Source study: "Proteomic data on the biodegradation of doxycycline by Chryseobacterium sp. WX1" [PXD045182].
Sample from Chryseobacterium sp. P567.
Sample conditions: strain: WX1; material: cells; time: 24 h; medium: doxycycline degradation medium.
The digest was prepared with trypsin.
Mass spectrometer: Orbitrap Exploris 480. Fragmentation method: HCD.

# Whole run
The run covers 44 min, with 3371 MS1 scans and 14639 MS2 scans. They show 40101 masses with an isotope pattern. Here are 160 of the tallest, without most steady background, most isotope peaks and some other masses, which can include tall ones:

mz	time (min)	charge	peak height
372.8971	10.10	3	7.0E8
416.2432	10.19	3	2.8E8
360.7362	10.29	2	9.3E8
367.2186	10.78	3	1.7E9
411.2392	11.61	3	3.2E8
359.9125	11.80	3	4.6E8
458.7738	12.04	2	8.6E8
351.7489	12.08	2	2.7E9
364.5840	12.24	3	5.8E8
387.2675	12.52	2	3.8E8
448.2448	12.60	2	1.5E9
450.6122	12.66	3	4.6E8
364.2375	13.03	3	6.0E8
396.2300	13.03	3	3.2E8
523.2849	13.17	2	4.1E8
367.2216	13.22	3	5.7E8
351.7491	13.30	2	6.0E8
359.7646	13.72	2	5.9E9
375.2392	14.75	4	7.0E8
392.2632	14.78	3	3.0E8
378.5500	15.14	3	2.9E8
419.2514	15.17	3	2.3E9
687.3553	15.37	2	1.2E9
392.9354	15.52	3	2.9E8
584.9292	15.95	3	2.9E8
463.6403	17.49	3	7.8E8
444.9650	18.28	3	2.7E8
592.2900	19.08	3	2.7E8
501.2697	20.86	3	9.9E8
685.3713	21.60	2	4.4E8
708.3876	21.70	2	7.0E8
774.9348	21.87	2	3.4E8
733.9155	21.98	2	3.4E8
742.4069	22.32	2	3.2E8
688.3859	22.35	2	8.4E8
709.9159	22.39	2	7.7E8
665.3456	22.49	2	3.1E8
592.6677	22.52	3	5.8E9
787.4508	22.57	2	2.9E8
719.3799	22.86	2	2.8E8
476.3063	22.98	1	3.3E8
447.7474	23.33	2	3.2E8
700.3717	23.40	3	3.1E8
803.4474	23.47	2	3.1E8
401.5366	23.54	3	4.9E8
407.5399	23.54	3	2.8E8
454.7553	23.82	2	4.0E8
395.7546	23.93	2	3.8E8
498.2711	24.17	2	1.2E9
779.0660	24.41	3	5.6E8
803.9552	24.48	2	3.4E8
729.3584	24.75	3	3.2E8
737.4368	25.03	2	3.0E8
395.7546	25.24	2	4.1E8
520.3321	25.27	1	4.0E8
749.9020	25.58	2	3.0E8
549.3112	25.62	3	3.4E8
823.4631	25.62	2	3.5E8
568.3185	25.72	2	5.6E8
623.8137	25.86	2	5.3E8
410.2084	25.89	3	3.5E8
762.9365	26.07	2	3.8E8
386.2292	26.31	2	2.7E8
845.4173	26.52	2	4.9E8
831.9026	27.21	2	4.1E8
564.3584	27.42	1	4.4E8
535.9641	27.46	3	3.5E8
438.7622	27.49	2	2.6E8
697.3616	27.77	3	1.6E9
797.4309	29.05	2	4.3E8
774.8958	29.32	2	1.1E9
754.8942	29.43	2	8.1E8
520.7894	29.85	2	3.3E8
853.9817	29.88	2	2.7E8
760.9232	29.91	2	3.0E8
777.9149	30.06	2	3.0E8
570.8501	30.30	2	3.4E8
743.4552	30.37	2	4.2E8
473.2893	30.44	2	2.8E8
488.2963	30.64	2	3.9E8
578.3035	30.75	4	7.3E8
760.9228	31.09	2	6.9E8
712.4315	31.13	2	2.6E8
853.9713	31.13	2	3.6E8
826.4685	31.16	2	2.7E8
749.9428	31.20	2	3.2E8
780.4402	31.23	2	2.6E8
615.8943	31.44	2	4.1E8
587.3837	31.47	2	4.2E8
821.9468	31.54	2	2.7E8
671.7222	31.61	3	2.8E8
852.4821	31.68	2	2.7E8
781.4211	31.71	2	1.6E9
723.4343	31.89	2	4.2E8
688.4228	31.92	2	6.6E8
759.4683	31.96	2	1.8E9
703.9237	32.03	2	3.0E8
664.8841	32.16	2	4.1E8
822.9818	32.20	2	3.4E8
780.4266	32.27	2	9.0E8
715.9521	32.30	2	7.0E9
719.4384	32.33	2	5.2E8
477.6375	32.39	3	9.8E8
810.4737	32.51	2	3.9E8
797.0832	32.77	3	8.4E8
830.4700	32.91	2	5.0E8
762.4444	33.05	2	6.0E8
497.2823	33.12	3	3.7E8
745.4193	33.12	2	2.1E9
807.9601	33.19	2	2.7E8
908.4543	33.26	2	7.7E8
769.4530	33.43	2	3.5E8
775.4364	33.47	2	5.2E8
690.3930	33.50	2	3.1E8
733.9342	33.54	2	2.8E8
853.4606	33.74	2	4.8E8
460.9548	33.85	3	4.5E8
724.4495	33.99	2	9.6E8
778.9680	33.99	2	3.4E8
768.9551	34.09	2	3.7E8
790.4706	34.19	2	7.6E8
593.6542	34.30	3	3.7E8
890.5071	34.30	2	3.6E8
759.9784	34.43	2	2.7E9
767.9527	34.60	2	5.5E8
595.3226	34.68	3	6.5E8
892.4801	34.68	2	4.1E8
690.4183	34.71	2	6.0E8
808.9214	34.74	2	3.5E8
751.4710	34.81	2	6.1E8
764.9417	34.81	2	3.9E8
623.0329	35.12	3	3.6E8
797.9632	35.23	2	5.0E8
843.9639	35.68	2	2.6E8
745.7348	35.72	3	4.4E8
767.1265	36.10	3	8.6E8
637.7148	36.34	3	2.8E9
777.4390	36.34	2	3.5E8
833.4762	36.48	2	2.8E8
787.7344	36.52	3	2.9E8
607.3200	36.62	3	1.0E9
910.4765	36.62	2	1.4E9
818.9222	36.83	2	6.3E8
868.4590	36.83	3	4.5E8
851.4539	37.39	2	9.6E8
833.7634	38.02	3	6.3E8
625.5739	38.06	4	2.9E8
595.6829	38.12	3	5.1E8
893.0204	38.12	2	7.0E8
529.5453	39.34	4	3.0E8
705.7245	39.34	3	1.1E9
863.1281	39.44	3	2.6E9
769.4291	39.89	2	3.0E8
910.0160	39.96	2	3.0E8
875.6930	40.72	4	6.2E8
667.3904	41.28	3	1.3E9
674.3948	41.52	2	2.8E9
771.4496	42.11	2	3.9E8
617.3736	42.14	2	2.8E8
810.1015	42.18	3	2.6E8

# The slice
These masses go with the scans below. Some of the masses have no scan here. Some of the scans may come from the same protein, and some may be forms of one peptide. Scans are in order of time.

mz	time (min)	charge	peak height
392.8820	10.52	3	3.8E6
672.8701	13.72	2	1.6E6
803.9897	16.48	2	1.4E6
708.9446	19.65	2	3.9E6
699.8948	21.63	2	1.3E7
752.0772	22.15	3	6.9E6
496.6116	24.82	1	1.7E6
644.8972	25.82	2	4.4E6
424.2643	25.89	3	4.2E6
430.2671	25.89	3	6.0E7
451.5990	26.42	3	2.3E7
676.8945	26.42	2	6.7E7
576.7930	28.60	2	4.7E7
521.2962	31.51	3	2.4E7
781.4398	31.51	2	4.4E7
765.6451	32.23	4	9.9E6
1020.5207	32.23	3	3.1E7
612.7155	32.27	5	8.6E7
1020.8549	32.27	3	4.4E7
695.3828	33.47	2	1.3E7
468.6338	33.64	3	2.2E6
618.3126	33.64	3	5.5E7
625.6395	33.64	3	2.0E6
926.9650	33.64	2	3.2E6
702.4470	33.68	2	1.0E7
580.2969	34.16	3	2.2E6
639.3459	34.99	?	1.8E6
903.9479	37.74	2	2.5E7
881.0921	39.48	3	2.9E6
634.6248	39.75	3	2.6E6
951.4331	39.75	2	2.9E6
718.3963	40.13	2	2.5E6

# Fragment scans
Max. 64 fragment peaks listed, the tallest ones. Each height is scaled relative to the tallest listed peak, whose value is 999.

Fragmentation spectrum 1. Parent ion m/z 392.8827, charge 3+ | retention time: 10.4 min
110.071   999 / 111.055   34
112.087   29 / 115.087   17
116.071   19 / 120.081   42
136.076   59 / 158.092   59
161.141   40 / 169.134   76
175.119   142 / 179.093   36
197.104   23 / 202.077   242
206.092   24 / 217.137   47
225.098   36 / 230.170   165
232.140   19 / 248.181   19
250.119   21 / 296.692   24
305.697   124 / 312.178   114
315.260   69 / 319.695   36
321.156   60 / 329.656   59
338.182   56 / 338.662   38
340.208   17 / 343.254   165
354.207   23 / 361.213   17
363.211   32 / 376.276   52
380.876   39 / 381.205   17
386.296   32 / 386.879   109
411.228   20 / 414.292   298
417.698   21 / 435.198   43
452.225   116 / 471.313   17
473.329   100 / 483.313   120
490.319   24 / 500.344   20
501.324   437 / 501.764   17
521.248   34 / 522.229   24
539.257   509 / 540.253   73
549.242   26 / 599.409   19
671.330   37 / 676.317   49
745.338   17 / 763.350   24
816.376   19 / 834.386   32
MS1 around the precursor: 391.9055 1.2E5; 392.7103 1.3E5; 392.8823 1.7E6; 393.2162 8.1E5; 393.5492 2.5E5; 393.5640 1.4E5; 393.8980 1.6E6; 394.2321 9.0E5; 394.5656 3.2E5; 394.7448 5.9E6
Fragment assignments: 175.119 -> y1 +R, 338.182 -> y2 +Y, 452.225 -> y3 +N, 539.257 -> y4 +S, 676.317 -> y5 +H, 338.662 -> y5^2, 763.350 -> y6 +S, 834.386 -> y7 +A, 417.698 -> y7^2, 343.254 -> b1 +[TMT6plex]-L, 414.292 -> b2 +A, 501.324 -> b3 +S, 319.695 -> b4^2 +H, 363.211 -> b5^2 +S, 501.764 -> b7^2 +NY, 158.092 -> y1-NH3, 321.156 -> y2-NH3, 435.198 -> y3-NH3, 521.248 -> y4-H2O, 522.229 -> y4-NH3, 329.656 -> y5-H2O^2, 745.338 -> y6-H2O, 816.376 -> y7-H2O, 483.313 -> b3-H2O, 354.207 -> b5-H2O^2, 411.228 -> b6-H2O^2, 315.260 -> a1, 386.296 -> a2, 473.329 -> a3, 386.879 -> precursor-H2O^3, 197.104 -> internal-SH-CO, 225.098 -> internal-SH, 110.071 -> immonium H, 112.087 -> immonium R-NH3, 136.076 -> immonium Y, 230.170 -> intact tag
Peptide: [TMT6plex]-LASHSNYR
Match probability: 99%

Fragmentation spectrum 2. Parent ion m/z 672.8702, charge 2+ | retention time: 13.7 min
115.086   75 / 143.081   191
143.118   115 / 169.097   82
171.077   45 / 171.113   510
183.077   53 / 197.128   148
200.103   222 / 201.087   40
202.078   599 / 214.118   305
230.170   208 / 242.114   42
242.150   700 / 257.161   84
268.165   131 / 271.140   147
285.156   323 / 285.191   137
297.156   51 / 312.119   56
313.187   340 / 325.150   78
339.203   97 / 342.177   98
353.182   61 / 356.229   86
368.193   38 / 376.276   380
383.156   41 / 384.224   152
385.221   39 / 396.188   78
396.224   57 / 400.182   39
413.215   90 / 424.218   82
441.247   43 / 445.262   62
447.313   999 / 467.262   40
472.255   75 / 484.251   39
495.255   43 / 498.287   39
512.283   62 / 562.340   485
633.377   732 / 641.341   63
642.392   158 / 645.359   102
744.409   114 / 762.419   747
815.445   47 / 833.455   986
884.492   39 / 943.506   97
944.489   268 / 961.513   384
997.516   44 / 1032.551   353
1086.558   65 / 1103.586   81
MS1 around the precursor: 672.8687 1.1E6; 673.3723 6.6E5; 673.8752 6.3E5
Fragment assignments: 376.276 -> y1 +K[TMT6plex], 447.313 -> y2 +A, 562.340 -> y3 +D, 633.377 -> y4 +A, 762.419 -> y5 +E, 833.455 -> y6 +A, 961.513 -> y7 +Q, 1032.551 -> y8 +A, 1103.586 -> y9 +A, 171.113 -> b2 +VA, 242.150 -> b3 +A, 313.187 -> b4 +A, 384.224 -> b5 +A, 512.283 -> b6 +Q, 744.409 -> y5-H2O, 815.445 -> y6-H2O, 943.506 -> y7-H2O, 944.489 -> y7-NH3, 472.255 -> y7-H2O^2, 1086.558 -> y9-NH3, 495.255 -> b6-NH3, 143.118 -> a2, 285.191 -> a4, 356.229 -> a5, 115.086 -> internal-AA-CO, 143.081 -> internal-AA, 183.077 -> internal-AE-H2O, 200.103 -> internal-AQ, 201.087 -> internal-AE, 214.118 -> internal-AAA, 271.140 -> internal-AAQ, 285.156 -> internal-AAAA, 342.177 -> internal-AAAQ, 400.182 -> internal-AQAE, 230.170 -> intact tag
Peptide: VAAAAQAEADAK[TMT6plex]
Match probability: 99%

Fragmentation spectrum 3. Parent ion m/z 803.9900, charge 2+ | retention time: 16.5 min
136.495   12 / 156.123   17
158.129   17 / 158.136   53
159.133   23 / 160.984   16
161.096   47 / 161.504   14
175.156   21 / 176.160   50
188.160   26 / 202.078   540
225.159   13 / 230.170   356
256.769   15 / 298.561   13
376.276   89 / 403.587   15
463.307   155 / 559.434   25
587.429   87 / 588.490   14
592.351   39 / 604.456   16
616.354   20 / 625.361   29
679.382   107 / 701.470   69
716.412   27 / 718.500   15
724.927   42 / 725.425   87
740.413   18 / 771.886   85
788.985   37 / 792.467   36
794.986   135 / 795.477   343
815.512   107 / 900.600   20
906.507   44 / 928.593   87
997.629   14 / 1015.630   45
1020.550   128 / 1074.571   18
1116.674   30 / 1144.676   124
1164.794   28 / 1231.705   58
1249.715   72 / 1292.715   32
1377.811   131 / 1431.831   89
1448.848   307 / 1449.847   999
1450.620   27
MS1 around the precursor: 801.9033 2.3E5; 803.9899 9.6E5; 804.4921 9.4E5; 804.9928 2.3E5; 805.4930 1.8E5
Fragment assignments: 376.276 -> y1 +K[TMT6plex], 463.307 -> y2 +S, 592.351 -> y3 +Q[Deamidated], 679.382 -> y4 +S, 792.467 -> y5 +L, 906.507 -> y6 +N, 1020.550 -> y7 +N, 587.429 -> b1 +[TMT6plex]-K[TMT6plex], 701.470 -> b2 +N, 815.512 -> b3 +N, 928.593 -> b4 +L, 1015.630 -> b5 +S, 1144.676 -> b6 +Q[Deamidated], 1231.705 -> b7 +S, 616.354 -> b7^2, 559.434 -> a1, 900.600 -> a4, 1116.674 -> a6, 794.986 -> precursor-H2O^2, 795.477 -> precursor-NH3^2, 230.170 -> intact tag
Peptide: [TMT6plex]-K[TMT6plex]NNLSQ[Deamidated]SK[TMT6plex]
Match probability: 99%

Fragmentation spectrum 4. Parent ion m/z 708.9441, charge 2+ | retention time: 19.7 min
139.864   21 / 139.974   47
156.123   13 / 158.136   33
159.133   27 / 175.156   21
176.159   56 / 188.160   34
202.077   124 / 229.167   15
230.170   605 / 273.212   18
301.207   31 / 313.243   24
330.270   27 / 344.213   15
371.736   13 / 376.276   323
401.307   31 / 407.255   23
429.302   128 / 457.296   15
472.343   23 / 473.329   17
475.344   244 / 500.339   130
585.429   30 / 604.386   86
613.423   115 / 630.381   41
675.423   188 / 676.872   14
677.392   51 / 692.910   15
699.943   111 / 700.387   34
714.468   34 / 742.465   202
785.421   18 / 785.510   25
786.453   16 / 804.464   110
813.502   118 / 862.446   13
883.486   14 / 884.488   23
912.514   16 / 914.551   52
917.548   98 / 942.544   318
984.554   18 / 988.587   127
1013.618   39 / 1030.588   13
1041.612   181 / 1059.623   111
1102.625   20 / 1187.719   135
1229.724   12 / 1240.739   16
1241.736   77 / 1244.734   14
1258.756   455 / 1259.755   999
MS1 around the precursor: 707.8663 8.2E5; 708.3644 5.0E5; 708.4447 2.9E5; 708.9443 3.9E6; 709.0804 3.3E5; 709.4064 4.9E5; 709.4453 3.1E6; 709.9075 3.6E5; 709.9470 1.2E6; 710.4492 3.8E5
Fragment assignments: 376.276 -> y1 +K[TMT6plex], 475.344 -> y2 +V, 604.386 -> y3 +E, 675.423 -> y4 +A, 804.464 -> y5 +E, 917.548 -> y6 +L, 988.587 -> y7 +A, 1059.623 -> y8 +A, 429.302 -> b2 +K[TMT6plex]A, 500.339 -> b3 +A, 613.423 -> b4 +L, 742.465 -> b5 +E, 371.736 -> b5^2, 813.502 -> b6 +A, 407.255 -> b6^2, 942.544 -> b7 +E, 1041.612 -> b8 +V, 786.453 -> y5-H2O, 330.270 -> a1, 401.307 -> a2, 472.343 -> a3, 585.429 -> a4, 714.468 -> a5, 785.510 -> a6, 914.551 -> a7, 1013.618 -> a8, 699.943 -> precursor-H2O^2, 230.170 -> intact tag
Peptide: K[TMT6plex]AALEAEVK[TMT6plex]
Match probability: 85%
Close rivals: [TMT6plex]-KAALEAEVK[TMT6plex] (confidence 15%)
The site of the modification is ambiguous.

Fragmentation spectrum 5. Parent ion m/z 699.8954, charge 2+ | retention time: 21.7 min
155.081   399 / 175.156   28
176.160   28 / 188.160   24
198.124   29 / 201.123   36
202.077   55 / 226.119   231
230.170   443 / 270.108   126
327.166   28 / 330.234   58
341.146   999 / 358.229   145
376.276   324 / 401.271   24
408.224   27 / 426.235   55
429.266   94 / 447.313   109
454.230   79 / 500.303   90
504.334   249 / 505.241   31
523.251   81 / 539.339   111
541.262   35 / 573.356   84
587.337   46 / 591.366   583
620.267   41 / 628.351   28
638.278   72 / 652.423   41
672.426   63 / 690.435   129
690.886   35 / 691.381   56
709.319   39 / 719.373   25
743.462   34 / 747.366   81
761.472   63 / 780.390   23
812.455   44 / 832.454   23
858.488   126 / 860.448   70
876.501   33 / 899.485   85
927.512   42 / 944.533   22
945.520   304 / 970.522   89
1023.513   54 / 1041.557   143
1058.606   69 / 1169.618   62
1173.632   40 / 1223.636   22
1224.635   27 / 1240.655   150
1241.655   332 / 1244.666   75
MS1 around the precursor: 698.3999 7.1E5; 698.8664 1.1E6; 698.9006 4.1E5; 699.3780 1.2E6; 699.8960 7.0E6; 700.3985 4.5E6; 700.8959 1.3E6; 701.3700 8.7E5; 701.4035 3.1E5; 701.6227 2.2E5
Fragment assignments: 376.276 -> y1 +K[TMT6plex], 539.339 -> y2 +Y, 652.423 -> y3 +I, 812.455 -> y4 +C[Carbamidomethyl], 899.485 -> y5 +S, 970.522 -> y6 +A, 1041.557 -> y7 +A, 358.229 -> b1 +[TMT6plex]-Q, 429.266 -> b2 +A, 500.303 -> b3 +A, 587.337 -> b4 +S, 747.366 -> b5 +C[Carbamidomethyl], 860.448 -> b6 +I, 1023.513 -> b7 +Y, 330.234 -> a1, 401.271 -> a2, 719.373 -> a5, 832.454 -> a6, 690.886 -> precursor-H2O^2, 691.381 -> precursor-NH3^2, 230.170 -> intact tag
Peptide: [TMT6plex]-QAASC[Carbamidomethyl]IYK[TMT6plex]
Match probability: 99%

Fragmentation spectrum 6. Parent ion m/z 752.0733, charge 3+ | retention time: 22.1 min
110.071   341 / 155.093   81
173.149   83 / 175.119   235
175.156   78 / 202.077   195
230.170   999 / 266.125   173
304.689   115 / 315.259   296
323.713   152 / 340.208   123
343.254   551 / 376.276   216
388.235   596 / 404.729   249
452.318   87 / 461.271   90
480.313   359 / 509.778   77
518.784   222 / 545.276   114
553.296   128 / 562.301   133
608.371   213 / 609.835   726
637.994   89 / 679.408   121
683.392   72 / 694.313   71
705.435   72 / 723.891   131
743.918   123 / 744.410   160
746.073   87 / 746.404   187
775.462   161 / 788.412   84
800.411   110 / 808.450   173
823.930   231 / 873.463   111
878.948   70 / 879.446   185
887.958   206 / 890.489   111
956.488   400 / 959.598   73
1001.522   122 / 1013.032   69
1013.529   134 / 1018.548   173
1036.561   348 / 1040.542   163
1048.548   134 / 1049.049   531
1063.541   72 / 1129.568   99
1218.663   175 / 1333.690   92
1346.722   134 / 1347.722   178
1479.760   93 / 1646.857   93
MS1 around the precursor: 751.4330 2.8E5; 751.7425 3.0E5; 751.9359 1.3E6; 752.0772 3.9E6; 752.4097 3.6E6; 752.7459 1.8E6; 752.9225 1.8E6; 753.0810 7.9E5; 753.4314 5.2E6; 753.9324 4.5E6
Fragment assignments: 175.119 -> y1 +R, 1218.663 -> y8, 609.835 -> y8^2, 1333.690 -> y9 +D, 723.891 -> y10^2 +L, 788.412 -> y11^2 +E, 1646.857 -> y12 +A, 823.930 -> y12^2, 887.958 -> y13^2 +Q, 956.488 -> y14^2 +H, 637.994 -> y14^3, 343.254 -> b1 +[TMT6plex]-L, 480.313 -> b2 +H, 608.371 -> b3 +Q, 304.689 -> b3^2, 679.408 -> b4 +A, 340.208 -> b4^2, 808.450 -> b5 +E, 404.729 -> b5^2, 461.271 -> b6^2 +L, 1036.561 -> b7 +D, 518.784 -> b7^2, 1040.542 -> b14^2, 873.463 -> y5-H2O, 878.948 -> y13-H2O^2, 879.446 -> y13-NH3^2, 1018.548 -> b7-H2O, 509.778 -> b7-H2O^2, 1346.722 -> b10-NH3, 315.259 -> a1, 452.318 -> a2, 746.073 -> precursor-H2O^3, 746.404 -> precursor-NH3^3, 266.125 -> internal-HQ, 110.071 -> immonium H, 230.170 -> intact tag, 1347.722 -> b10-NH3 13C
Peptide: [TMT6plex]-LHQAELDAIE[Methyl]DEDK[TMT6plex]R
Match probability: 40%
Close rivals: [TMT6plex]-LHQAELDAIEDED[Methyl]K[TMT6plex]R (confidence 15%); [TMT6plex]-LHQAELDAIED[Methyl]EDK[TMT6plex]R (confidence 15%); [TMT6plex]-LHQAELDAIEDE[Methyl]DK[TMT6plex]R (confidence 10%)
The site of the modification is ambiguous.

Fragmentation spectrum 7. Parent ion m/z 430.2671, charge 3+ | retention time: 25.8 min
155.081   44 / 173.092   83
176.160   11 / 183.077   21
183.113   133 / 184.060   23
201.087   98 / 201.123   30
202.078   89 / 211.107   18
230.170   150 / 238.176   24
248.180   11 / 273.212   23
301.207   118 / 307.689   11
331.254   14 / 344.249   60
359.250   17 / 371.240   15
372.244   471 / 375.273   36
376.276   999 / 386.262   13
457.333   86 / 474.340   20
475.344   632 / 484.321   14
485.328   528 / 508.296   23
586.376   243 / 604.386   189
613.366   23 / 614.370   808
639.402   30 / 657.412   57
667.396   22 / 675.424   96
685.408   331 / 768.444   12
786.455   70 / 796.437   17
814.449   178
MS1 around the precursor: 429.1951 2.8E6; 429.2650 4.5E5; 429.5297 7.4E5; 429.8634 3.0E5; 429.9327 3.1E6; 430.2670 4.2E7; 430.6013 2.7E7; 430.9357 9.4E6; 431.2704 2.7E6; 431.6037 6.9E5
Compared with scan 4, this peptide measures about 128.09 Da lighter. The peaks in common include that scan's y1, y2, y3 and y4. Shifted by that mass: scan 4's b2 to 301.207 (b1 here), b3 to 372.244 (b2 here), b4 to 485.328 (b3 here), b5 to 614.370 (b4 here), b6 to 685.408 (b5 here).
Fragment assignments: 376.276 -> y1 +K[TMT6plex], 475.344 -> y2 +V, 238.176 -> y2^2, 604.386 -> y3 +E, 675.424 -> y4 +A, 301.207 -> b1 +[TMT6plex]-A, 372.244 -> b2 +A, 485.328 -> b3 +L, 614.370 -> b4 +E, 685.408 -> b5 +A, 814.449 -> b6 +E, 359.250 -> y1-NH3, 586.376 -> y3-H2O, 657.412 -> y4-H2O, 786.455 -> y5-H2O, 667.396 -> b5-H2O, 796.437 -> b6-H2O, 273.212 -> a1, 344.249 -> a2, 457.333 -> a3, 173.092 -> internal-EA-CO, 183.077 -> internal-EA-H2O, 201.087 -> internal-EA, 230.170 -> intact tag
Peptide: [TMT6plex]-AALEAEVK[TMT6plex]
Match probability: 99%

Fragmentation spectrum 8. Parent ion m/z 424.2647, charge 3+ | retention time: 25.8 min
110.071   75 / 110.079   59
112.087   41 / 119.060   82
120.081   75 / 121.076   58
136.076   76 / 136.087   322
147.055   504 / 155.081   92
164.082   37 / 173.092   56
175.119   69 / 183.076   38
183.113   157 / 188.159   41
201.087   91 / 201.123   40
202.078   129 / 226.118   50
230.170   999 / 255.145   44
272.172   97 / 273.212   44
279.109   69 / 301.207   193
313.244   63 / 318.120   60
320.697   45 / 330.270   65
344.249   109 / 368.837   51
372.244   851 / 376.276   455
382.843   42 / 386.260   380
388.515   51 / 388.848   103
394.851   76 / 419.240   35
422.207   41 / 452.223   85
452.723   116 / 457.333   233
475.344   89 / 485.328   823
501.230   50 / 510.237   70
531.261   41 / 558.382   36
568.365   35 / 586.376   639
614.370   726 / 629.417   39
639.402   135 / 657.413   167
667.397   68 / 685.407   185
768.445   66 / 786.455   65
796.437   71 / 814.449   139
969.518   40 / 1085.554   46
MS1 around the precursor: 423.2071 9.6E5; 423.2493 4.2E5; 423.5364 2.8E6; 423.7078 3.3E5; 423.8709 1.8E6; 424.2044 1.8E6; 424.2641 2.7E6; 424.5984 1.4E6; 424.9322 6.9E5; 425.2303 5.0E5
Compared with scan 7, the neutral mass is about 18.01 Da lighter. Recurring here: scan 7's b1, b2, b3, b4, b5, y1 and y2. Shifted by that mass: scan 7's b6 to 796.437, y3 to 586.376, y4 to 657.413.
Fragment assignments: 376.276 -> y1 +K[TMT6plex], 475.344 -> y2 +V, 586.376 -> y3 +E[Dehydrated], 657.413 -> y4 +A, 786.455 -> y5 +E, 301.207 -> b1 +[TMT6plex]-A, 372.244 -> b2 +A, 485.328 -> b3 +L, 614.370 -> b4 +E, 685.407 -> b5 +A, 796.437 -> b6 +E[Dehydrated], 568.365 -> y3-H2O, 639.402 -> y4-H2O, 320.697 -> y4-NH3^2, 768.445 -> y5-H2O, 667.397 -> b5-H2O, 273.212 -> a1, 344.249 -> a2, 457.333 -> a3, 155.081 -> internal-AE[Dehydrated]-CO, 173.092 -> internal-EA-CO, 183.076 -> internal-AE[Dehydrated], 201.087 -> internal-EA, 230.170 -> intact tag
Peptide: [TMT6plex]-AALEAE[Dehydrated]VK[TMT6plex]
Match probability: 70%

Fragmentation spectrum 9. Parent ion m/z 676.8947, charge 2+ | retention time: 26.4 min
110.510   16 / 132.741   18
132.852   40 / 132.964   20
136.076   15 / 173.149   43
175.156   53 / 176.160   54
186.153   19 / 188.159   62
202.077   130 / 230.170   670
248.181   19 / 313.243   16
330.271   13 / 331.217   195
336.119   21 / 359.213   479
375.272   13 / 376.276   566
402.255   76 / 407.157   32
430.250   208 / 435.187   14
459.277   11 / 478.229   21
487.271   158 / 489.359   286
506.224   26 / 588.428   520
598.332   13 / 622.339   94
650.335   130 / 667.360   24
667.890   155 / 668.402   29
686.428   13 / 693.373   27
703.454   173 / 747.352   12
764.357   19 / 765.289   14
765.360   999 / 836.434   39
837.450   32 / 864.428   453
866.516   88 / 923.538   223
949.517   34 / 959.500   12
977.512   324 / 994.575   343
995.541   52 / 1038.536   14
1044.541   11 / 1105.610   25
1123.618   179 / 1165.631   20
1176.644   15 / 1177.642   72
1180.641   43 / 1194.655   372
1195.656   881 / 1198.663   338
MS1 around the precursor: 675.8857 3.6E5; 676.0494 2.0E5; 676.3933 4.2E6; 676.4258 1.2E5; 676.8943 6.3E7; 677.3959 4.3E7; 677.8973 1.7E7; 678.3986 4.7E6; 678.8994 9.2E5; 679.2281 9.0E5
Fragment assignments: 376.276 -> y1 +K[TMT6plex], 489.359 -> y2 +I, 588.428 -> y3 +V, 703.454 -> y4 +D, 866.516 -> y5 +Y, 923.538 -> y6 +G, 994.575 -> y7 +A, 359.213 -> b1 +[TMT6plex]-E, 430.250 -> b2 +A, 487.271 -> b3 +G, 650.335 -> b4 +Y, 765.360 -> b5 +D, 864.428 -> b6 +V, 977.512 -> b7 +I, 686.428 -> y4-NH3, 747.352 -> b5-H2O, 959.500 -> b7-H2O, 331.217 -> a1, 402.255 -> a2, 459.277 -> a3, 622.339 -> a4, 836.434 -> a6, 949.517 -> a7, 667.890 -> precursor-H2O^2, 336.119 -> internal-GYD, 407.157 -> internal-AGYD, 435.187 -> internal-GYDV, 136.076 -> immonium Y, 230.170 -> intact tag
Peptide: [TMT6plex]-EAGYDVIK[TMT6plex]
Match probability: 99%

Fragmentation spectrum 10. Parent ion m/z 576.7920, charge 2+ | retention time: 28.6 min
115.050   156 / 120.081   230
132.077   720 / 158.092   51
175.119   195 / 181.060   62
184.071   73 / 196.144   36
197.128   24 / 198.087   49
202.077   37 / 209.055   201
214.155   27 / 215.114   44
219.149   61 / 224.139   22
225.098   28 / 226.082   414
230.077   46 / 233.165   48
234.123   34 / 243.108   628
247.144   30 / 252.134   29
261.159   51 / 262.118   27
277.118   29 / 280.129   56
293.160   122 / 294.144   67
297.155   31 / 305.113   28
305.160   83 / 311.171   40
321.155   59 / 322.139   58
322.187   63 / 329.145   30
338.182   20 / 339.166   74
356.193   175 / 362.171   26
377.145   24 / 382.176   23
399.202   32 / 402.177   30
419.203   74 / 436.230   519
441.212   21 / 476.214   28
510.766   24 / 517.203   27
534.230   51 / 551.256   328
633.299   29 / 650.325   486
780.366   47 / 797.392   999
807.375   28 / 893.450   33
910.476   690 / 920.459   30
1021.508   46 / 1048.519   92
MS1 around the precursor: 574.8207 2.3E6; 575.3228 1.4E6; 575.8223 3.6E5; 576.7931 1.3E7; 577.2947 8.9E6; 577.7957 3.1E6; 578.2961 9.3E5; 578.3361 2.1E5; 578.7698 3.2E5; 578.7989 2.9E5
Fragment assignments: 175.119 -> y1 +R, 322.187 -> y2 +F, 436.230 -> y3 +N, 551.256 -> y4 +D, 650.325 -> y5 +V, 797.392 -> y6 +F, 399.202 -> y6^2, 910.476 -> y7 +L, 243.108 -> b2 +NQ, 356.193 -> b3 +L, 158.092 -> y1-NH3, 305.160 -> y2-NH3, 419.203 -> y3-NH3, 534.230 -> y4-NH3, 633.299 -> y5-NH3, 780.366 -> y6-NH3, 893.450 -> y7-NH3, 1021.508 -> y8-NH3, 510.766 -> y8-H2O^2, 225.098 -> b2-H2O, 226.082 -> b2-NH3, 338.182 -> b3-H2O, 339.166 -> b3-NH3, 215.114 -> a2, 219.149 -> internal-FV-CO, 230.077 -> internal-DN, 233.165 -> internal-LF-CO, 234.123 -> internal-NF-CO, 247.144 -> internal-FV, 261.159 -> internal-LF, 262.118 -> internal-NF, 329.145 -> internal-VDN, 362.171 -> internal-FVD, 377.145 -> internal-DNF, 476.214 -> internal-FVDN, 120.081 -> immonium F
Peptide: NQLFVDNFR
Match probability: 99%

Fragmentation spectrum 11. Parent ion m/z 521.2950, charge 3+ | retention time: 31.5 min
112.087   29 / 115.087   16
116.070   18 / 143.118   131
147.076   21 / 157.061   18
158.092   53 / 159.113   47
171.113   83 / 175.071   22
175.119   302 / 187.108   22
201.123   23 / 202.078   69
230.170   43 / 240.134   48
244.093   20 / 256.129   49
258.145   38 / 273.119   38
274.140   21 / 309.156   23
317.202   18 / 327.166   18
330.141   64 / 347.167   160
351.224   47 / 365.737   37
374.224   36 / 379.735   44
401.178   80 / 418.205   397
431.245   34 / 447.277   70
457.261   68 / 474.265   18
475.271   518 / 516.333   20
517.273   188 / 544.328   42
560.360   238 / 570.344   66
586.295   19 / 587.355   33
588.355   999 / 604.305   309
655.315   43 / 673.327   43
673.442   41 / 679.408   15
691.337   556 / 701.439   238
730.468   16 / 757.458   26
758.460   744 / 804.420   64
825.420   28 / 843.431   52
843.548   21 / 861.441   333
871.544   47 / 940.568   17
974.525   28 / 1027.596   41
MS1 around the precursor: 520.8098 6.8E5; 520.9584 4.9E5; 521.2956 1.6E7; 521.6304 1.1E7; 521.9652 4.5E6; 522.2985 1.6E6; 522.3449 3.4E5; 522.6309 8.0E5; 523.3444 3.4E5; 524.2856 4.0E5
Fragment assignments: 175.119 -> y1 +R, 347.167 -> y3 +GD, 418.205 -> y4 +A, 517.273 -> y5 +V, 604.305 -> y6 +S, 691.337 -> y7 +S, 804.420 -> y8 +L, 861.441 -> y9 +G, 974.525 -> y10 +I, 317.202 -> b1 +[TMT6plex]-S, 374.224 -> b2 +G, 475.271 -> b3 +T, 588.355 -> b4 +I, 701.439 -> b5 +I, 758.460 -> b6 +G, 871.544 -> b7 +L, 158.092 -> y1-NH3, 273.119 -> y2-NH3, 330.141 -> y3-NH3, 401.178 -> y4-NH3, 586.295 -> y6-H2O, 673.327 -> y7-H2O, 843.431 -> y9-H2O, 457.261 -> b3-H2O, 570.344 -> b4-H2O, 940.568 -> b8-H2O, 1027.596 -> b9-H2O, 447.277 -> a3, 560.360 -> a4, 673.442 -> a5, 730.468 -> a6, 843.548 -> a7, 143.118 -> internal-IG-CO, 147.076 -> internal-SS-CO, 157.061 -> internal-SS-H2O, 159.113 -> internal-SV-CO, 171.113 -> internal-IG, 175.071 -> internal-SS, 187.108 -> internal-SV, 201.123 -> internal-LS, 240.134 -> internal-GLS-H2O, 244.093 -> internal-AGD, 256.129 -> internal-SSV-H2O, 258.145 -> internal-GLS, 274.140 -> internal-SSV, 112.087 -> immonium R-NH3, 230.170 -> intact tag
Peptide: [TMT6plex]-SGTIIGLSSVAGDR
Match probability: 99%

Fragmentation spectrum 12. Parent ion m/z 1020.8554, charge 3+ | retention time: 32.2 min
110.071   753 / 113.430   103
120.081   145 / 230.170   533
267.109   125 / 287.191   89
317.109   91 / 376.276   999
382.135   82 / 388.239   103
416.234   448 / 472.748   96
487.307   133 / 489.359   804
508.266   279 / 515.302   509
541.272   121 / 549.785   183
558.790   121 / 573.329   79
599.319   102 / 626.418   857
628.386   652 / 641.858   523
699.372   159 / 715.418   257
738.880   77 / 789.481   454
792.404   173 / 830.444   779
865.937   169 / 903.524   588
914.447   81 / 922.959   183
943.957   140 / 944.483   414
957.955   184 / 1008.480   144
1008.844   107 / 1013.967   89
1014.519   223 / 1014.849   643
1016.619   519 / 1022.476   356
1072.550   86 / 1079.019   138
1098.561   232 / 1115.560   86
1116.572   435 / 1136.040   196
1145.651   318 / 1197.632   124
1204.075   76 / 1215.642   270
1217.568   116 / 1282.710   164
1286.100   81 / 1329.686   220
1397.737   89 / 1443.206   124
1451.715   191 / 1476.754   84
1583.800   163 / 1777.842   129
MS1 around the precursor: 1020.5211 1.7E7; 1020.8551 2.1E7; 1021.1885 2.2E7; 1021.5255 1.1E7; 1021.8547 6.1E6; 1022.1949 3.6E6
Fragment assignments: 376.276 -> y1 +K[TMT6plex], 489.359 -> y2 +L, 626.418 -> y3 +H, 789.481 -> y4 +Y, 903.524 -> y5 +N, 1145.651 -> y7 +EL, 573.329 -> y7^2, 1282.710 -> y8 +H, 641.858 -> y8^2, 1397.737 -> y9 +D, 699.372 -> y9^2, 1583.800 -> y11 +GE, 792.404 -> y11^2, 865.937 -> y12^2 +F, 922.959 -> y13^2 +N, 1115.560 -> y17^2, 287.191 -> b1 +[TMT6plex]-G, 416.234 -> b2 +E, 515.302 -> b3 +V, 628.386 -> b4 +L, 715.418 -> b5 +S, 830.444 -> b6 +D, 944.483 -> b7 +N, 1116.572 -> b9 +AT, 1215.642 -> b10 +V, 1329.686 -> b11 +N, 1476.754 -> b12 +F, 1777.842 -> b15 +GED, 957.955 -> b16^2 +H, 1022.476 -> b17^2 +E, 1079.019 -> b18^2 +L, 1136.040 -> b19^2 +N, 1217.568 -> b20^2 +Y, 1286.100 -> b21^2 +H, 914.447 -> y13-NH3^2, 1098.561 -> b9-H2O, 1197.632 -> b10-H2O, 1013.967 -> b17-NH3^2, 388.239 -> a2, 487.307 -> a3, 1014.519 -> precursor-H2O^3, 1014.849 -> precursor-NH3^3, 267.109 -> internal-HE, 317.109 -> internal-SDN, 382.135 -> internal-EDH, 110.071 -> immonium H, 120.081 -> immonium F, 230.170 -> intact tag
Peptide: [TMT6plex]-GEVLSDNATVNFGEDHELNYHLK[TMT6plex] selected as M+1
Match probability: 99%

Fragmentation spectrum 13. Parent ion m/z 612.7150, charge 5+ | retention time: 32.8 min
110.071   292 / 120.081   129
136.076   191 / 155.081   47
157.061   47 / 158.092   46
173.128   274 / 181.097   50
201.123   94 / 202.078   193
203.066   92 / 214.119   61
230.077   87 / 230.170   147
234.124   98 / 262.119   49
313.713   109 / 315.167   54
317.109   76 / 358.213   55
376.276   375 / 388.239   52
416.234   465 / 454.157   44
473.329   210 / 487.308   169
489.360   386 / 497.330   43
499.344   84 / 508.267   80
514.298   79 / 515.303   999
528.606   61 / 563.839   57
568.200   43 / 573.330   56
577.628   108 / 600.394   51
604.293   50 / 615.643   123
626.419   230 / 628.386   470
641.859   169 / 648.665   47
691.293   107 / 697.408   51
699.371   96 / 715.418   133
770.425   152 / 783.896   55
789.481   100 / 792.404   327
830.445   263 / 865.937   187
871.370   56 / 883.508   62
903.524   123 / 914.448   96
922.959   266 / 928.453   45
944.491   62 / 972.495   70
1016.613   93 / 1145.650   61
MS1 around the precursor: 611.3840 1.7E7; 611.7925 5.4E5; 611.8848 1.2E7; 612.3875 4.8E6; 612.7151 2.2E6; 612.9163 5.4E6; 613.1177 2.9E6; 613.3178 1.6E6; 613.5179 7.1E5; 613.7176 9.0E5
Fragment assignments: 376.276 -> y1 +K[TMT6plex], 489.360 -> y2 +L, 626.419 -> y3 +H, 313.713 -> y3^2, 789.481 -> y4 +Y, 903.524 -> y5 +N, 1016.613 -> y6 +L, 1145.650 -> y7 +E, 573.330 -> y7^2, 641.859 -> y8^2 +H, 699.371 -> y9^2 +D, 792.404 -> y11^2 +GE, 528.606 -> y11^3, 865.937 -> y12^2 +F, 577.628 -> y12^3, 922.959 -> y13^2 +N, 615.643 -> y13^3, 972.495 -> y14^2 +V, 648.665 -> y14^3, 416.234 -> b2 +[TMT6plex]-GE, 515.303 -> b3 +V, 628.386 -> b4 +L, 715.418 -> b5 +S, 830.445 -> b6 +D, 944.491 -> b7 +N, 783.896 -> y11-NH3^2, 914.448 -> y13-NH3^2, 697.408 -> b5-H2O, 388.239 -> a2, 487.308 -> a3, 600.394 -> a4, 173.128 -> internal-LS-CO, 201.123 -> internal-LS, 203.066 -> internal-SD, 214.119 -> internal-VN, 230.077 -> internal-DN, 234.124 -> internal-NF-CO, 262.119 -> internal-NF, 315.167 -> internal-TVN, 317.109 -> internal-SDN, 110.071 -> immonium H, 120.081 -> immonium F, 136.076 -> immonium Y, 230.170 -> intact tag
Peptide: [TMT6plex]-GEVLSDNATVNFGEDHELNYHLK[TMT6plex]
Match probability: 99%

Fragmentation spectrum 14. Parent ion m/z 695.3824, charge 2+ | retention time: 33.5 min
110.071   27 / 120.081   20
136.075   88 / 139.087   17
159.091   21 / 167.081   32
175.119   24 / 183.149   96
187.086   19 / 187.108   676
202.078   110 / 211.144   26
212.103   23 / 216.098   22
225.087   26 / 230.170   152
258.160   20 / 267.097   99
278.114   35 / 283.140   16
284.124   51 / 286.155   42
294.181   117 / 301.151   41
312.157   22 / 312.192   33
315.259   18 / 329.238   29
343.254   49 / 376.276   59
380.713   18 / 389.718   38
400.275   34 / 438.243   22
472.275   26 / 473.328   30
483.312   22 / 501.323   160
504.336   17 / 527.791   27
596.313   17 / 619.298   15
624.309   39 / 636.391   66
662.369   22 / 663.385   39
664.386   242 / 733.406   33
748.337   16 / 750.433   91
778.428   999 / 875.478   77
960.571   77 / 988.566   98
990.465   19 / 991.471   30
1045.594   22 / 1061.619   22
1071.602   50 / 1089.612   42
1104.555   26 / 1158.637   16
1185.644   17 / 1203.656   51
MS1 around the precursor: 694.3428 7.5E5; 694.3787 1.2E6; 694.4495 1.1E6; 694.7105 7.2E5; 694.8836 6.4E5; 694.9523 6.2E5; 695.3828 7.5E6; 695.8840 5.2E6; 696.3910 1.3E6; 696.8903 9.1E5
Fragment assignments: 187.108 -> y2 +PA, 301.151 -> y3 +N, 343.254 -> b1 +[TMT6plex]-L, 400.275 -> b2 +G, 501.323 -> b3 +T, 664.386 -> b4 +Y, 778.428 -> b5 +N, 875.478 -> b6 +P, 988.566 -> b7 +I, 1089.612 -> b8 +T, 1203.656 -> b9 +N, 283.140 -> y3-H2O, 284.124 -> y3-NH3, 483.312 -> b3-H2O, 1071.602 -> b8-H2O, 1185.644 -> b9-H2O, 315.259 -> a1, 473.328 -> a3, 636.391 -> a4, 750.433 -> a5, 960.571 -> a7, 1061.619 -> a8, 183.149 -> internal-PI-CO, 211.144 -> internal-PI, 212.103 -> internal-NP, 216.098 -> internal-TN, 278.114 -> internal-YN, 294.181 -> internal-PIT-H2O, 312.192 -> internal-PIT, 136.075 -> immonium Y, 230.170 -> intact tag
Peptide: [TMT6plex]-LGTYNPITNPA
Match probability: 99%

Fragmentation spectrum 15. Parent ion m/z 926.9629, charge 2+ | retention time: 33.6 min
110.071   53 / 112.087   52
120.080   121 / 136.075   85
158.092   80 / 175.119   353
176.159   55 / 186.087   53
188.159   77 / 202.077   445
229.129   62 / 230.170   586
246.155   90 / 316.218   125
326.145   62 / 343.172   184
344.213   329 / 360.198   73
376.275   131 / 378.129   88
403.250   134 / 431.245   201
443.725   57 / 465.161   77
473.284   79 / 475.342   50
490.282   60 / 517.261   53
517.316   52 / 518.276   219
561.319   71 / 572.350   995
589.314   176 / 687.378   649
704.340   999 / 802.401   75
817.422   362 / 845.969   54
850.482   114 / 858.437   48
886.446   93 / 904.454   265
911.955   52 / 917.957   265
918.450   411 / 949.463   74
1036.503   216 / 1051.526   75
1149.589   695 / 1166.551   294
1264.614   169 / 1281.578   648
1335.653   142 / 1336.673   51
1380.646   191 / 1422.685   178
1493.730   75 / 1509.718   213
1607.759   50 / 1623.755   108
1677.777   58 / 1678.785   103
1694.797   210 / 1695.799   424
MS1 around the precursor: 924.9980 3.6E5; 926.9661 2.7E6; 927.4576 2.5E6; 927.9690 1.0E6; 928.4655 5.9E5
Fragment assignments: 175.119 -> y1 +R, 246.155 -> y2 +A, 360.198 -> y3 +N, 473.284 -> y4 +I, 572.350 -> y5 +V, 687.378 -> y6 +D, 802.401 -> y7 +D, 1036.503 -> y9 +SF, 1149.589 -> y10 +L, 1264.614 -> y11 +D, 1335.653 -> y12 +A, 1422.685 -> y13 +S, 1509.718 -> y14 +S, 344.213 -> b1 +[TMT6plex]-N, 431.245 -> b2 +S, 518.276 -> b3 +S, 589.314 -> b4 +A, 704.340 -> b5 +D, 817.422 -> b6 +L, 904.454 -> b7 +S, 1051.526 -> b8 +F, 1166.551 -> b9 +D, 1281.578 -> b10 +D, 1380.646 -> b11 +V, 1493.730 -> b12 +I, 1607.759 -> b13 +N, 158.092 -> y1-NH3, 229.129 -> y2-NH3, 343.172 -> y3-NH3, 886.446 -> b7-H2O, 316.218 -> a1, 403.250 -> a2, 490.282 -> a3, 561.319 -> a4, 917.957 -> precursor-H2O^2, 918.450 -> precursor-NH3^2, 186.087 -> internal-NA, 378.129 -> internal-FDD, 465.161 -> internal-SFDD, 112.087 -> immonium R-NH3, 120.080 -> immonium F, 230.170 -> intact tag
Peptide: [TMT6plex]-NSSADLSFDDVINAR
Match probability: 99%

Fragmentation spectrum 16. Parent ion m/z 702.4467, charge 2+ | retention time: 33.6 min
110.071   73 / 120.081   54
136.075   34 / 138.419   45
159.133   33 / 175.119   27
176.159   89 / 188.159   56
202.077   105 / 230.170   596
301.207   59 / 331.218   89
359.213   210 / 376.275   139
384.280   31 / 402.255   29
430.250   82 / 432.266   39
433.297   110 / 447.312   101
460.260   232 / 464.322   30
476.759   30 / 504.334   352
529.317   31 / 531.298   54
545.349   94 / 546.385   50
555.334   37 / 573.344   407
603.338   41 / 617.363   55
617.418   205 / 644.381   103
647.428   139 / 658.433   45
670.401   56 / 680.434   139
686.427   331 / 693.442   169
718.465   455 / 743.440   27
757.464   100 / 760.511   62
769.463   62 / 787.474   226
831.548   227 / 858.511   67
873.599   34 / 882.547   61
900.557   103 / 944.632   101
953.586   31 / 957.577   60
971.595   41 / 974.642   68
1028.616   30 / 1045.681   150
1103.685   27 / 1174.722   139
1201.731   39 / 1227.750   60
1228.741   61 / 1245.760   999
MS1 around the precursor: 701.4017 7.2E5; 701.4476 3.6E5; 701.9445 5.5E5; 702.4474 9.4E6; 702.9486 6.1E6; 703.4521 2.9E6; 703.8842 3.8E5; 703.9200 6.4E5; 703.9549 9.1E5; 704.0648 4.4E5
Fragment assignments: 447.312 -> y2 +K[TMT6plex]A, 504.334 -> y3 +G, 617.418 -> y4 +L, 718.465 -> y5 +T, 831.548 -> y6 +I, 944.632 -> y7 +L, 1045.681 -> y8 +T, 359.213 -> b1 +[TMT6plex]-E, 460.260 -> b2 +T, 573.344 -> b3 +L, 686.427 -> b4 +I, 787.474 -> b5 +T, 900.557 -> b6 +L, 957.577 -> b7 +G, 555.334 -> b3-H2O, 769.463 -> b5-H2O, 882.547 -> b6-H2O, 331.218 -> a1, 432.266 -> a2, 545.349 -> a3, 658.433 -> a4, 693.442 -> precursor-H2O^2, 230.170 -> intact tag
Peptide: [TMT6plex]-ETLITLGK[TMT6plex]A
Match probability: 99%

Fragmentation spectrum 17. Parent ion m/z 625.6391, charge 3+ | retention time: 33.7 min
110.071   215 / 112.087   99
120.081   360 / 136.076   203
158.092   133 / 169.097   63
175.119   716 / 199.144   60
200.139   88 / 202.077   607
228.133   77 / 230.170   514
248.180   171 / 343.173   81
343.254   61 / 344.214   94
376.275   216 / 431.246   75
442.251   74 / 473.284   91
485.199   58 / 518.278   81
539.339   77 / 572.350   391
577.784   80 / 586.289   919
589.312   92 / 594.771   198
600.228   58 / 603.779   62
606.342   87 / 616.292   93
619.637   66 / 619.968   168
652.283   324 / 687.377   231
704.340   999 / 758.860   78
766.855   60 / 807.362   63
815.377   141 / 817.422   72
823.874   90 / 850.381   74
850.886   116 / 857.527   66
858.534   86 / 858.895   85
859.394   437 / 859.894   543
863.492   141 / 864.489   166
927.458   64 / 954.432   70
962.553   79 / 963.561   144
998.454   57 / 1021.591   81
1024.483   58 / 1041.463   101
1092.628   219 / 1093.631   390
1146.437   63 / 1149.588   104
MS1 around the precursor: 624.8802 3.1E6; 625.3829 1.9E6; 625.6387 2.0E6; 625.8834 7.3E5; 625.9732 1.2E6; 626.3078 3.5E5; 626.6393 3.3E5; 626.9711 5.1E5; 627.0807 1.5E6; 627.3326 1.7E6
Against scan 15, this peptide measures about 21.98 Da heavier. Recurring here: scan 15's b3, b4, b5, b6, y1, y4, y5 and y6.
Fragment assignments: 175.119 -> y1 +R, 473.284 -> y4 +INA, 572.350 -> y5 +V, 687.377 -> y6 +D, 586.289 -> y10^2, 344.214 -> b1 +[TMT6plex]-N, 431.246 -> b2 +S, 518.278 -> b3 +S, 589.312 -> b4 +A, 704.340 -> b5 +D, 817.422 -> b6 +L, 158.092 -> y1-NH3, 343.173 -> y3-NH3, 807.362 -> y7-NH3, 954.432 -> y8-NH3, 1041.463 -> y9-NH3, 577.784 -> y10-NH3^2, 619.637 -> precursor-H2O^3, 619.968 -> precursor-NH3^3, 200.139 -> internal-IN-CO, 228.133 -> internal-IN, 485.199 -> internal-LSFD[Cation:Na], 112.087 -> immonium R-NH3, 120.081 -> immonium F, 230.170 -> intact tag
Peptide: [TMT6plex]-NSSADLSFDDVINAR and a sodium ion in place of a proton (+21.982 Da), position not fixed by the fragments
Match probability: 90%

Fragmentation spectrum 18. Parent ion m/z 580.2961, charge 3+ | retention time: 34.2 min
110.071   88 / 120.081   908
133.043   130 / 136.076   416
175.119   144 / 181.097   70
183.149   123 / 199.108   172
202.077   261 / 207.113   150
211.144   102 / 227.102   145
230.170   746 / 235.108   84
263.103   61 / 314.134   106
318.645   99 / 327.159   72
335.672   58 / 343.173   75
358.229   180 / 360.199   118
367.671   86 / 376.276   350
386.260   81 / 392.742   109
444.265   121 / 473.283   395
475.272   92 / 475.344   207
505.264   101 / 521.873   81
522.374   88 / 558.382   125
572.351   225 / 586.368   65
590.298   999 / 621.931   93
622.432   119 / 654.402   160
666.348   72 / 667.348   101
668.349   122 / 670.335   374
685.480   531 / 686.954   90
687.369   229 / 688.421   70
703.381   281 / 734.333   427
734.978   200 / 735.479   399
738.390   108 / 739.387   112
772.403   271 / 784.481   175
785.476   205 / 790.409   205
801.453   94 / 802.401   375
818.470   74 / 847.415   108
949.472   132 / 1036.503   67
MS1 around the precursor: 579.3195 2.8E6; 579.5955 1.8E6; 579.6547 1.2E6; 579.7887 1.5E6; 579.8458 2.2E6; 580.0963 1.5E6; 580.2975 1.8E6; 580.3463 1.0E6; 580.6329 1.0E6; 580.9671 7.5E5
Compared with scan 15, this peptide measures about 114.04 Da lighter. Shared peaks include scan 15's y1, y3, y4, y5, y7 and y9. Shifted by that mass: that scan's b4 to 475.272 (b3 here), b5 to 590.298 (b4 here), b6 to 703.381 (b5 here), b7 to 790.409 (b6 here).
Fragment assignments: 175.119 -> y1 +R, 360.199 -> y3 +NA, 473.283 -> y4 +I, 572.351 -> y5 +V, 802.401 -> y7 +DD, 949.472 -> y8 +F, 1036.503 -> y9 +S, 475.272 -> b3 +[TMT6plex]-SSA, 590.298 -> b4 +D, 703.381 -> b5 +L, 790.409 -> b6 +S, 343.173 -> y3-NH3, 772.403 -> b6-H2O, 120.081 -> immonium F, 230.170 -> intact tag
Peptide: [TMT6plex]-SSADLSFDDVINAR
Match probability: 99%

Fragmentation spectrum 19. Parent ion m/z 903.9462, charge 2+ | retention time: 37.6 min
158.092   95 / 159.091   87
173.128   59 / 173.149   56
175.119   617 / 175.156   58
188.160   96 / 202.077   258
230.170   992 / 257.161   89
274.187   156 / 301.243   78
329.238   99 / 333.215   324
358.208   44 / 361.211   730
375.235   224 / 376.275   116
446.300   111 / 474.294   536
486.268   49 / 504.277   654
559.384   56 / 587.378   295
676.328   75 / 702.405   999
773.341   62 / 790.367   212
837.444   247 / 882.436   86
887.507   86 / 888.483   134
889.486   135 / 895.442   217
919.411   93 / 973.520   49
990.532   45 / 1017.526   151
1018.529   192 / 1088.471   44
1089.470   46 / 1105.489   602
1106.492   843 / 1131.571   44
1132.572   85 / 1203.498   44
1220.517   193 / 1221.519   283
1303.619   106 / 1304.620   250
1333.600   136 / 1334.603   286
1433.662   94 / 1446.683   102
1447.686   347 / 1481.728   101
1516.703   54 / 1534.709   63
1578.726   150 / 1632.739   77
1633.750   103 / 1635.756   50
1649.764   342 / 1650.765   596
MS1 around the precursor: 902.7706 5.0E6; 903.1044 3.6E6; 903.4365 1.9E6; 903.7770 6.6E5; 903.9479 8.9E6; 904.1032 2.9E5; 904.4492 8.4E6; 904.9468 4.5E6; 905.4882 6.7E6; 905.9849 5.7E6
Fragment assignments: 175.119 -> y1 +R, 274.187 -> y2 +V, 375.235 -> y3 +T, 504.277 -> y4 +E, 676.328 -> y6 +GD, 790.367 -> y7 +N, 919.411 -> y8 +E, 1105.489 -> y9 +W, 1220.517 -> y10 +D, 1333.600 -> y11 +L, 1446.683 -> y12 +L, 361.211 -> b1 +[TMT6plex]-M, 474.294 -> b2 +L, 587.378 -> b3 +L, 702.405 -> b4 +D, 888.483 -> b5 +W, 1017.526 -> b6 +E, 1131.571 -> b7 +N, 1303.619 -> b9 +GD, 158.092 -> y1-NH3, 257.161 -> y2-NH3, 358.208 -> y3-NH3, 486.268 -> y4-H2O, 773.341 -> y7-NH3, 1088.471 -> y9-NH3, 1203.498 -> y10-NH3, 333.215 -> a1, 446.300 -> a2, 559.384 -> a3, 895.442 -> precursor-NH3^2, 159.091 -> immonium W, 230.170 -> intact tag, 889.486 -> b5 13C, 1018.529 -> b6 13C, 1089.470 -> y9-NH3 13C, 1221.519 -> y10 13C
Peptide: [TMT6plex]-MLLDWENGDETVR
Match probability: 99%

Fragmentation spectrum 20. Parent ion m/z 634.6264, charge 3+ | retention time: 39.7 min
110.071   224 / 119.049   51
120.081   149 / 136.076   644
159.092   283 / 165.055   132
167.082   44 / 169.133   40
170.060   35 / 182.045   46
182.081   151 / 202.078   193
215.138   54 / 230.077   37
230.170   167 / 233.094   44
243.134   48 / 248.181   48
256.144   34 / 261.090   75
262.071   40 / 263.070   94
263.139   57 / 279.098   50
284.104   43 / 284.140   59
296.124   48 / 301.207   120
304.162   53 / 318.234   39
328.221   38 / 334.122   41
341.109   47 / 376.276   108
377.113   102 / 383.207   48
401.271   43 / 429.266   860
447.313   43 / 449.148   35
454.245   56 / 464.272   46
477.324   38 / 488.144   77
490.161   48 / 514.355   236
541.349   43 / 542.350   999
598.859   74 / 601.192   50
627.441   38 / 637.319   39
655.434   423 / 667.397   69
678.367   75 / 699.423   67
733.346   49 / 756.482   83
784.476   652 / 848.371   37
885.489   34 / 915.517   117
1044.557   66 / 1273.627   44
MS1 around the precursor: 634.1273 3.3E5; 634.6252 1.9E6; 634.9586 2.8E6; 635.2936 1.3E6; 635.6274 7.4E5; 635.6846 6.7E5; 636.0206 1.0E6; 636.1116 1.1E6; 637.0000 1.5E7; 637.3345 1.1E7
Fragment assignments: 182.081 -> y1 +Y, 296.124 -> y2 +N, 301.207 -> b1 +[TMT6plex]-A, 429.266 -> b2 +Q, 542.350 -> b3 +I, 655.434 -> b4 +L, 784.476 -> b5 +Q[Deamidated], 915.517 -> b6 +M, 1044.557 -> b7 +E, 1273.627 -> b9 +ND, 279.098 -> y2-NH3, 401.271 -> a2, 514.355 -> a3, 627.441 -> a4, 756.482 -> a5, 215.138 -> internal-LQ[Deamidated]-CO, 230.077 -> internal-ND, 233.094 -> internal-Q[Deamidated]M-CO, 243.134 -> internal-LQ[Deamidated], 261.090 -> internal-Q[Deamidated]M, 263.070 -> internal-DM[Oxidation], 334.122 -> internal-M[Oxidation]W, 377.113 -> internal-NDM[Oxidation], 449.148 -> internal-DM[Oxidation]W, 490.161 -> internal-MEND, 136.076 -> immonium Y, 159.092 -> immonium W, 230.170 -> intact tag
Peptide: [TMT6plex]-AQILQ[Deamidated]MENDM[Oxidation]WNY
Match probability: 95%

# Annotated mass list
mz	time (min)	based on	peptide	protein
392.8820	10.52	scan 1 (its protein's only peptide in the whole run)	[TMT6plex]-LASHSNYR	Peptidase (A0A411DMT2) (rests on one peptide)
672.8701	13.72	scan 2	VAAAAQAEADAK[TMT6plex]	rpsP
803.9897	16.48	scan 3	[TMT6plex]-K[TMT6plex]NNLSQ[Deamidated]SK[TMT6plex]	rplU
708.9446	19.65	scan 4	K[TMT6plex]AALEAEVK[TMT6plex] (site uncertain)	rpsP
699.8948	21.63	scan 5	[TMT6plex]-QAASC[Carbamidomethyl]IYK[TMT6plex]	SDR family NAD(P)-dependent oxidoreductase (A0A411DQW2)
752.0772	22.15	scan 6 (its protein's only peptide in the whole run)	[TMT6plex]-LHQAELDAIE[Methyl]DEDK[TMT6plex]R (site uncertain)	Carbonic anhydrase (A0A1Z3W733) (rests on one peptide)
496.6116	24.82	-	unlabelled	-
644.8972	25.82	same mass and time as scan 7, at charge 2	[TMT6plex]-AALEAEVK[TMT6plex]	rpsP
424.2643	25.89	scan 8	[TMT6plex]-AALEAE[Dehydrated]VK[TMT6plex] (uncertain)	rpsP, if the peptide is right
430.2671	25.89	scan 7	[TMT6plex]-AALEAEVK[TMT6plex]	rpsP
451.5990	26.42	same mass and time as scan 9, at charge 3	[TMT6plex]-EAGYDVIK[TMT6plex]	argS
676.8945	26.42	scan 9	[TMT6plex]-EAGYDVIK[TMT6plex]	argS
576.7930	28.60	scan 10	NQLFVDNFR	argS
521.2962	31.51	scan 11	[TMT6plex]-SGTIIGLSSVAGDR	SDR family NAD(P)-dependent oxidoreductase (A0A411DQW2)
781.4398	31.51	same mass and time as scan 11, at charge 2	[TMT6plex]-SGTIIGLSSVAGDR	SDR family NAD(P)-dependent oxidoreductase (A0A411DQW2)
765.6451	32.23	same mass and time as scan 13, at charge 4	[TMT6plex]-GEVLSDNATVNFGEDHELNYHLK[TMT6plex]	rplU
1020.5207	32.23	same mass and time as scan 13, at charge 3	[TMT6plex]-GEVLSDNATVNFGEDHELNYHLK[TMT6plex]	rplU
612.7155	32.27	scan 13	[TMT6plex]-GEVLSDNATVNFGEDHELNYHLK[TMT6plex]	rplU
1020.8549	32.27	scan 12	[TMT6plex]-GEVLSDNATVNFGEDHELNYHLK[TMT6plex] selected as M+1	rplU
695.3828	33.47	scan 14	[TMT6plex]-LGTYNPITNPA	rpsP
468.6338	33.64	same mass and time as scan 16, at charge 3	[TMT6plex]-ETLITLGK[TMT6plex]A	rplU
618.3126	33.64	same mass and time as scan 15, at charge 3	[TMT6plex]-NSSADLSFDDVINAR	gldN
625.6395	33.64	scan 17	[TMT6plex]-NSSADLSFDDVINAR with a sodium ion in place of a proton (+21.982 Da) (unlocalised)	gldN
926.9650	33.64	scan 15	[TMT6plex]-NSSADLSFDDVINAR	gldN
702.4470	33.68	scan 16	[TMT6plex]-ETLITLGK[TMT6plex]A	rplU
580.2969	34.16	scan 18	[TMT6plex]-SSADLSFDDVINAR	gldN
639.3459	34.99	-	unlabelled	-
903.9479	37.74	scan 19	[TMT6plex]-MLLDWENGDETVR	argS
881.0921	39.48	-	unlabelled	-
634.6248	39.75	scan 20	[TMT6plex]-AQILQ[Deamidated]MENDM[Oxidation]WNY	a variant or close relative of gldN
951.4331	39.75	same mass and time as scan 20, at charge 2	[TMT6plex]-AQILQ[Deamidated]MENDM[Oxidation]WNY	a variant or close relative of gldN
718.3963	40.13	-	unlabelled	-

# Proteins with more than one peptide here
- Scans 2, 4, 7 and 14: 4 peptides of Small ribosomal subunit protein bS16 (rpsP, A0A411DJU2, Chryseobacterium indologenes). These scans cover residues 37-47, 130-138 and 144-155 of its 188 residues. Scan 8 may belong here too.
- Scans 3, 12, 13 and 16: 3 peptides of Large ribosomal subunit protein bL21 (rplU, A0A411DPG2, Chryseobacterium indologenes). These scans cover residues 119-149 and 153-161 of its 192 residues.
- Scans 5 and 11: 2 peptides of SDR family NAD(P)-dependent oxidoreductase (EU348_16805, A0A411DQW2, Chryseobacterium indologenes). These scans cover residues 125-138 and 199-206 of its 241 residues.
- Scans 9, 10 and 19: 3 peptides of Arginine--tRNA ligase (argS, A0A411DKF6, Chryseobacterium indologenes). These scans cover residues 88-96, 145-152 and 231-243 of its 586 residues.
- Scans 15, 17, 18 and 20: 3 peptides of Gliding motility protein GldN (gldN, A0A411DPY1, Chryseobacterium indologenes) or of its close relatives.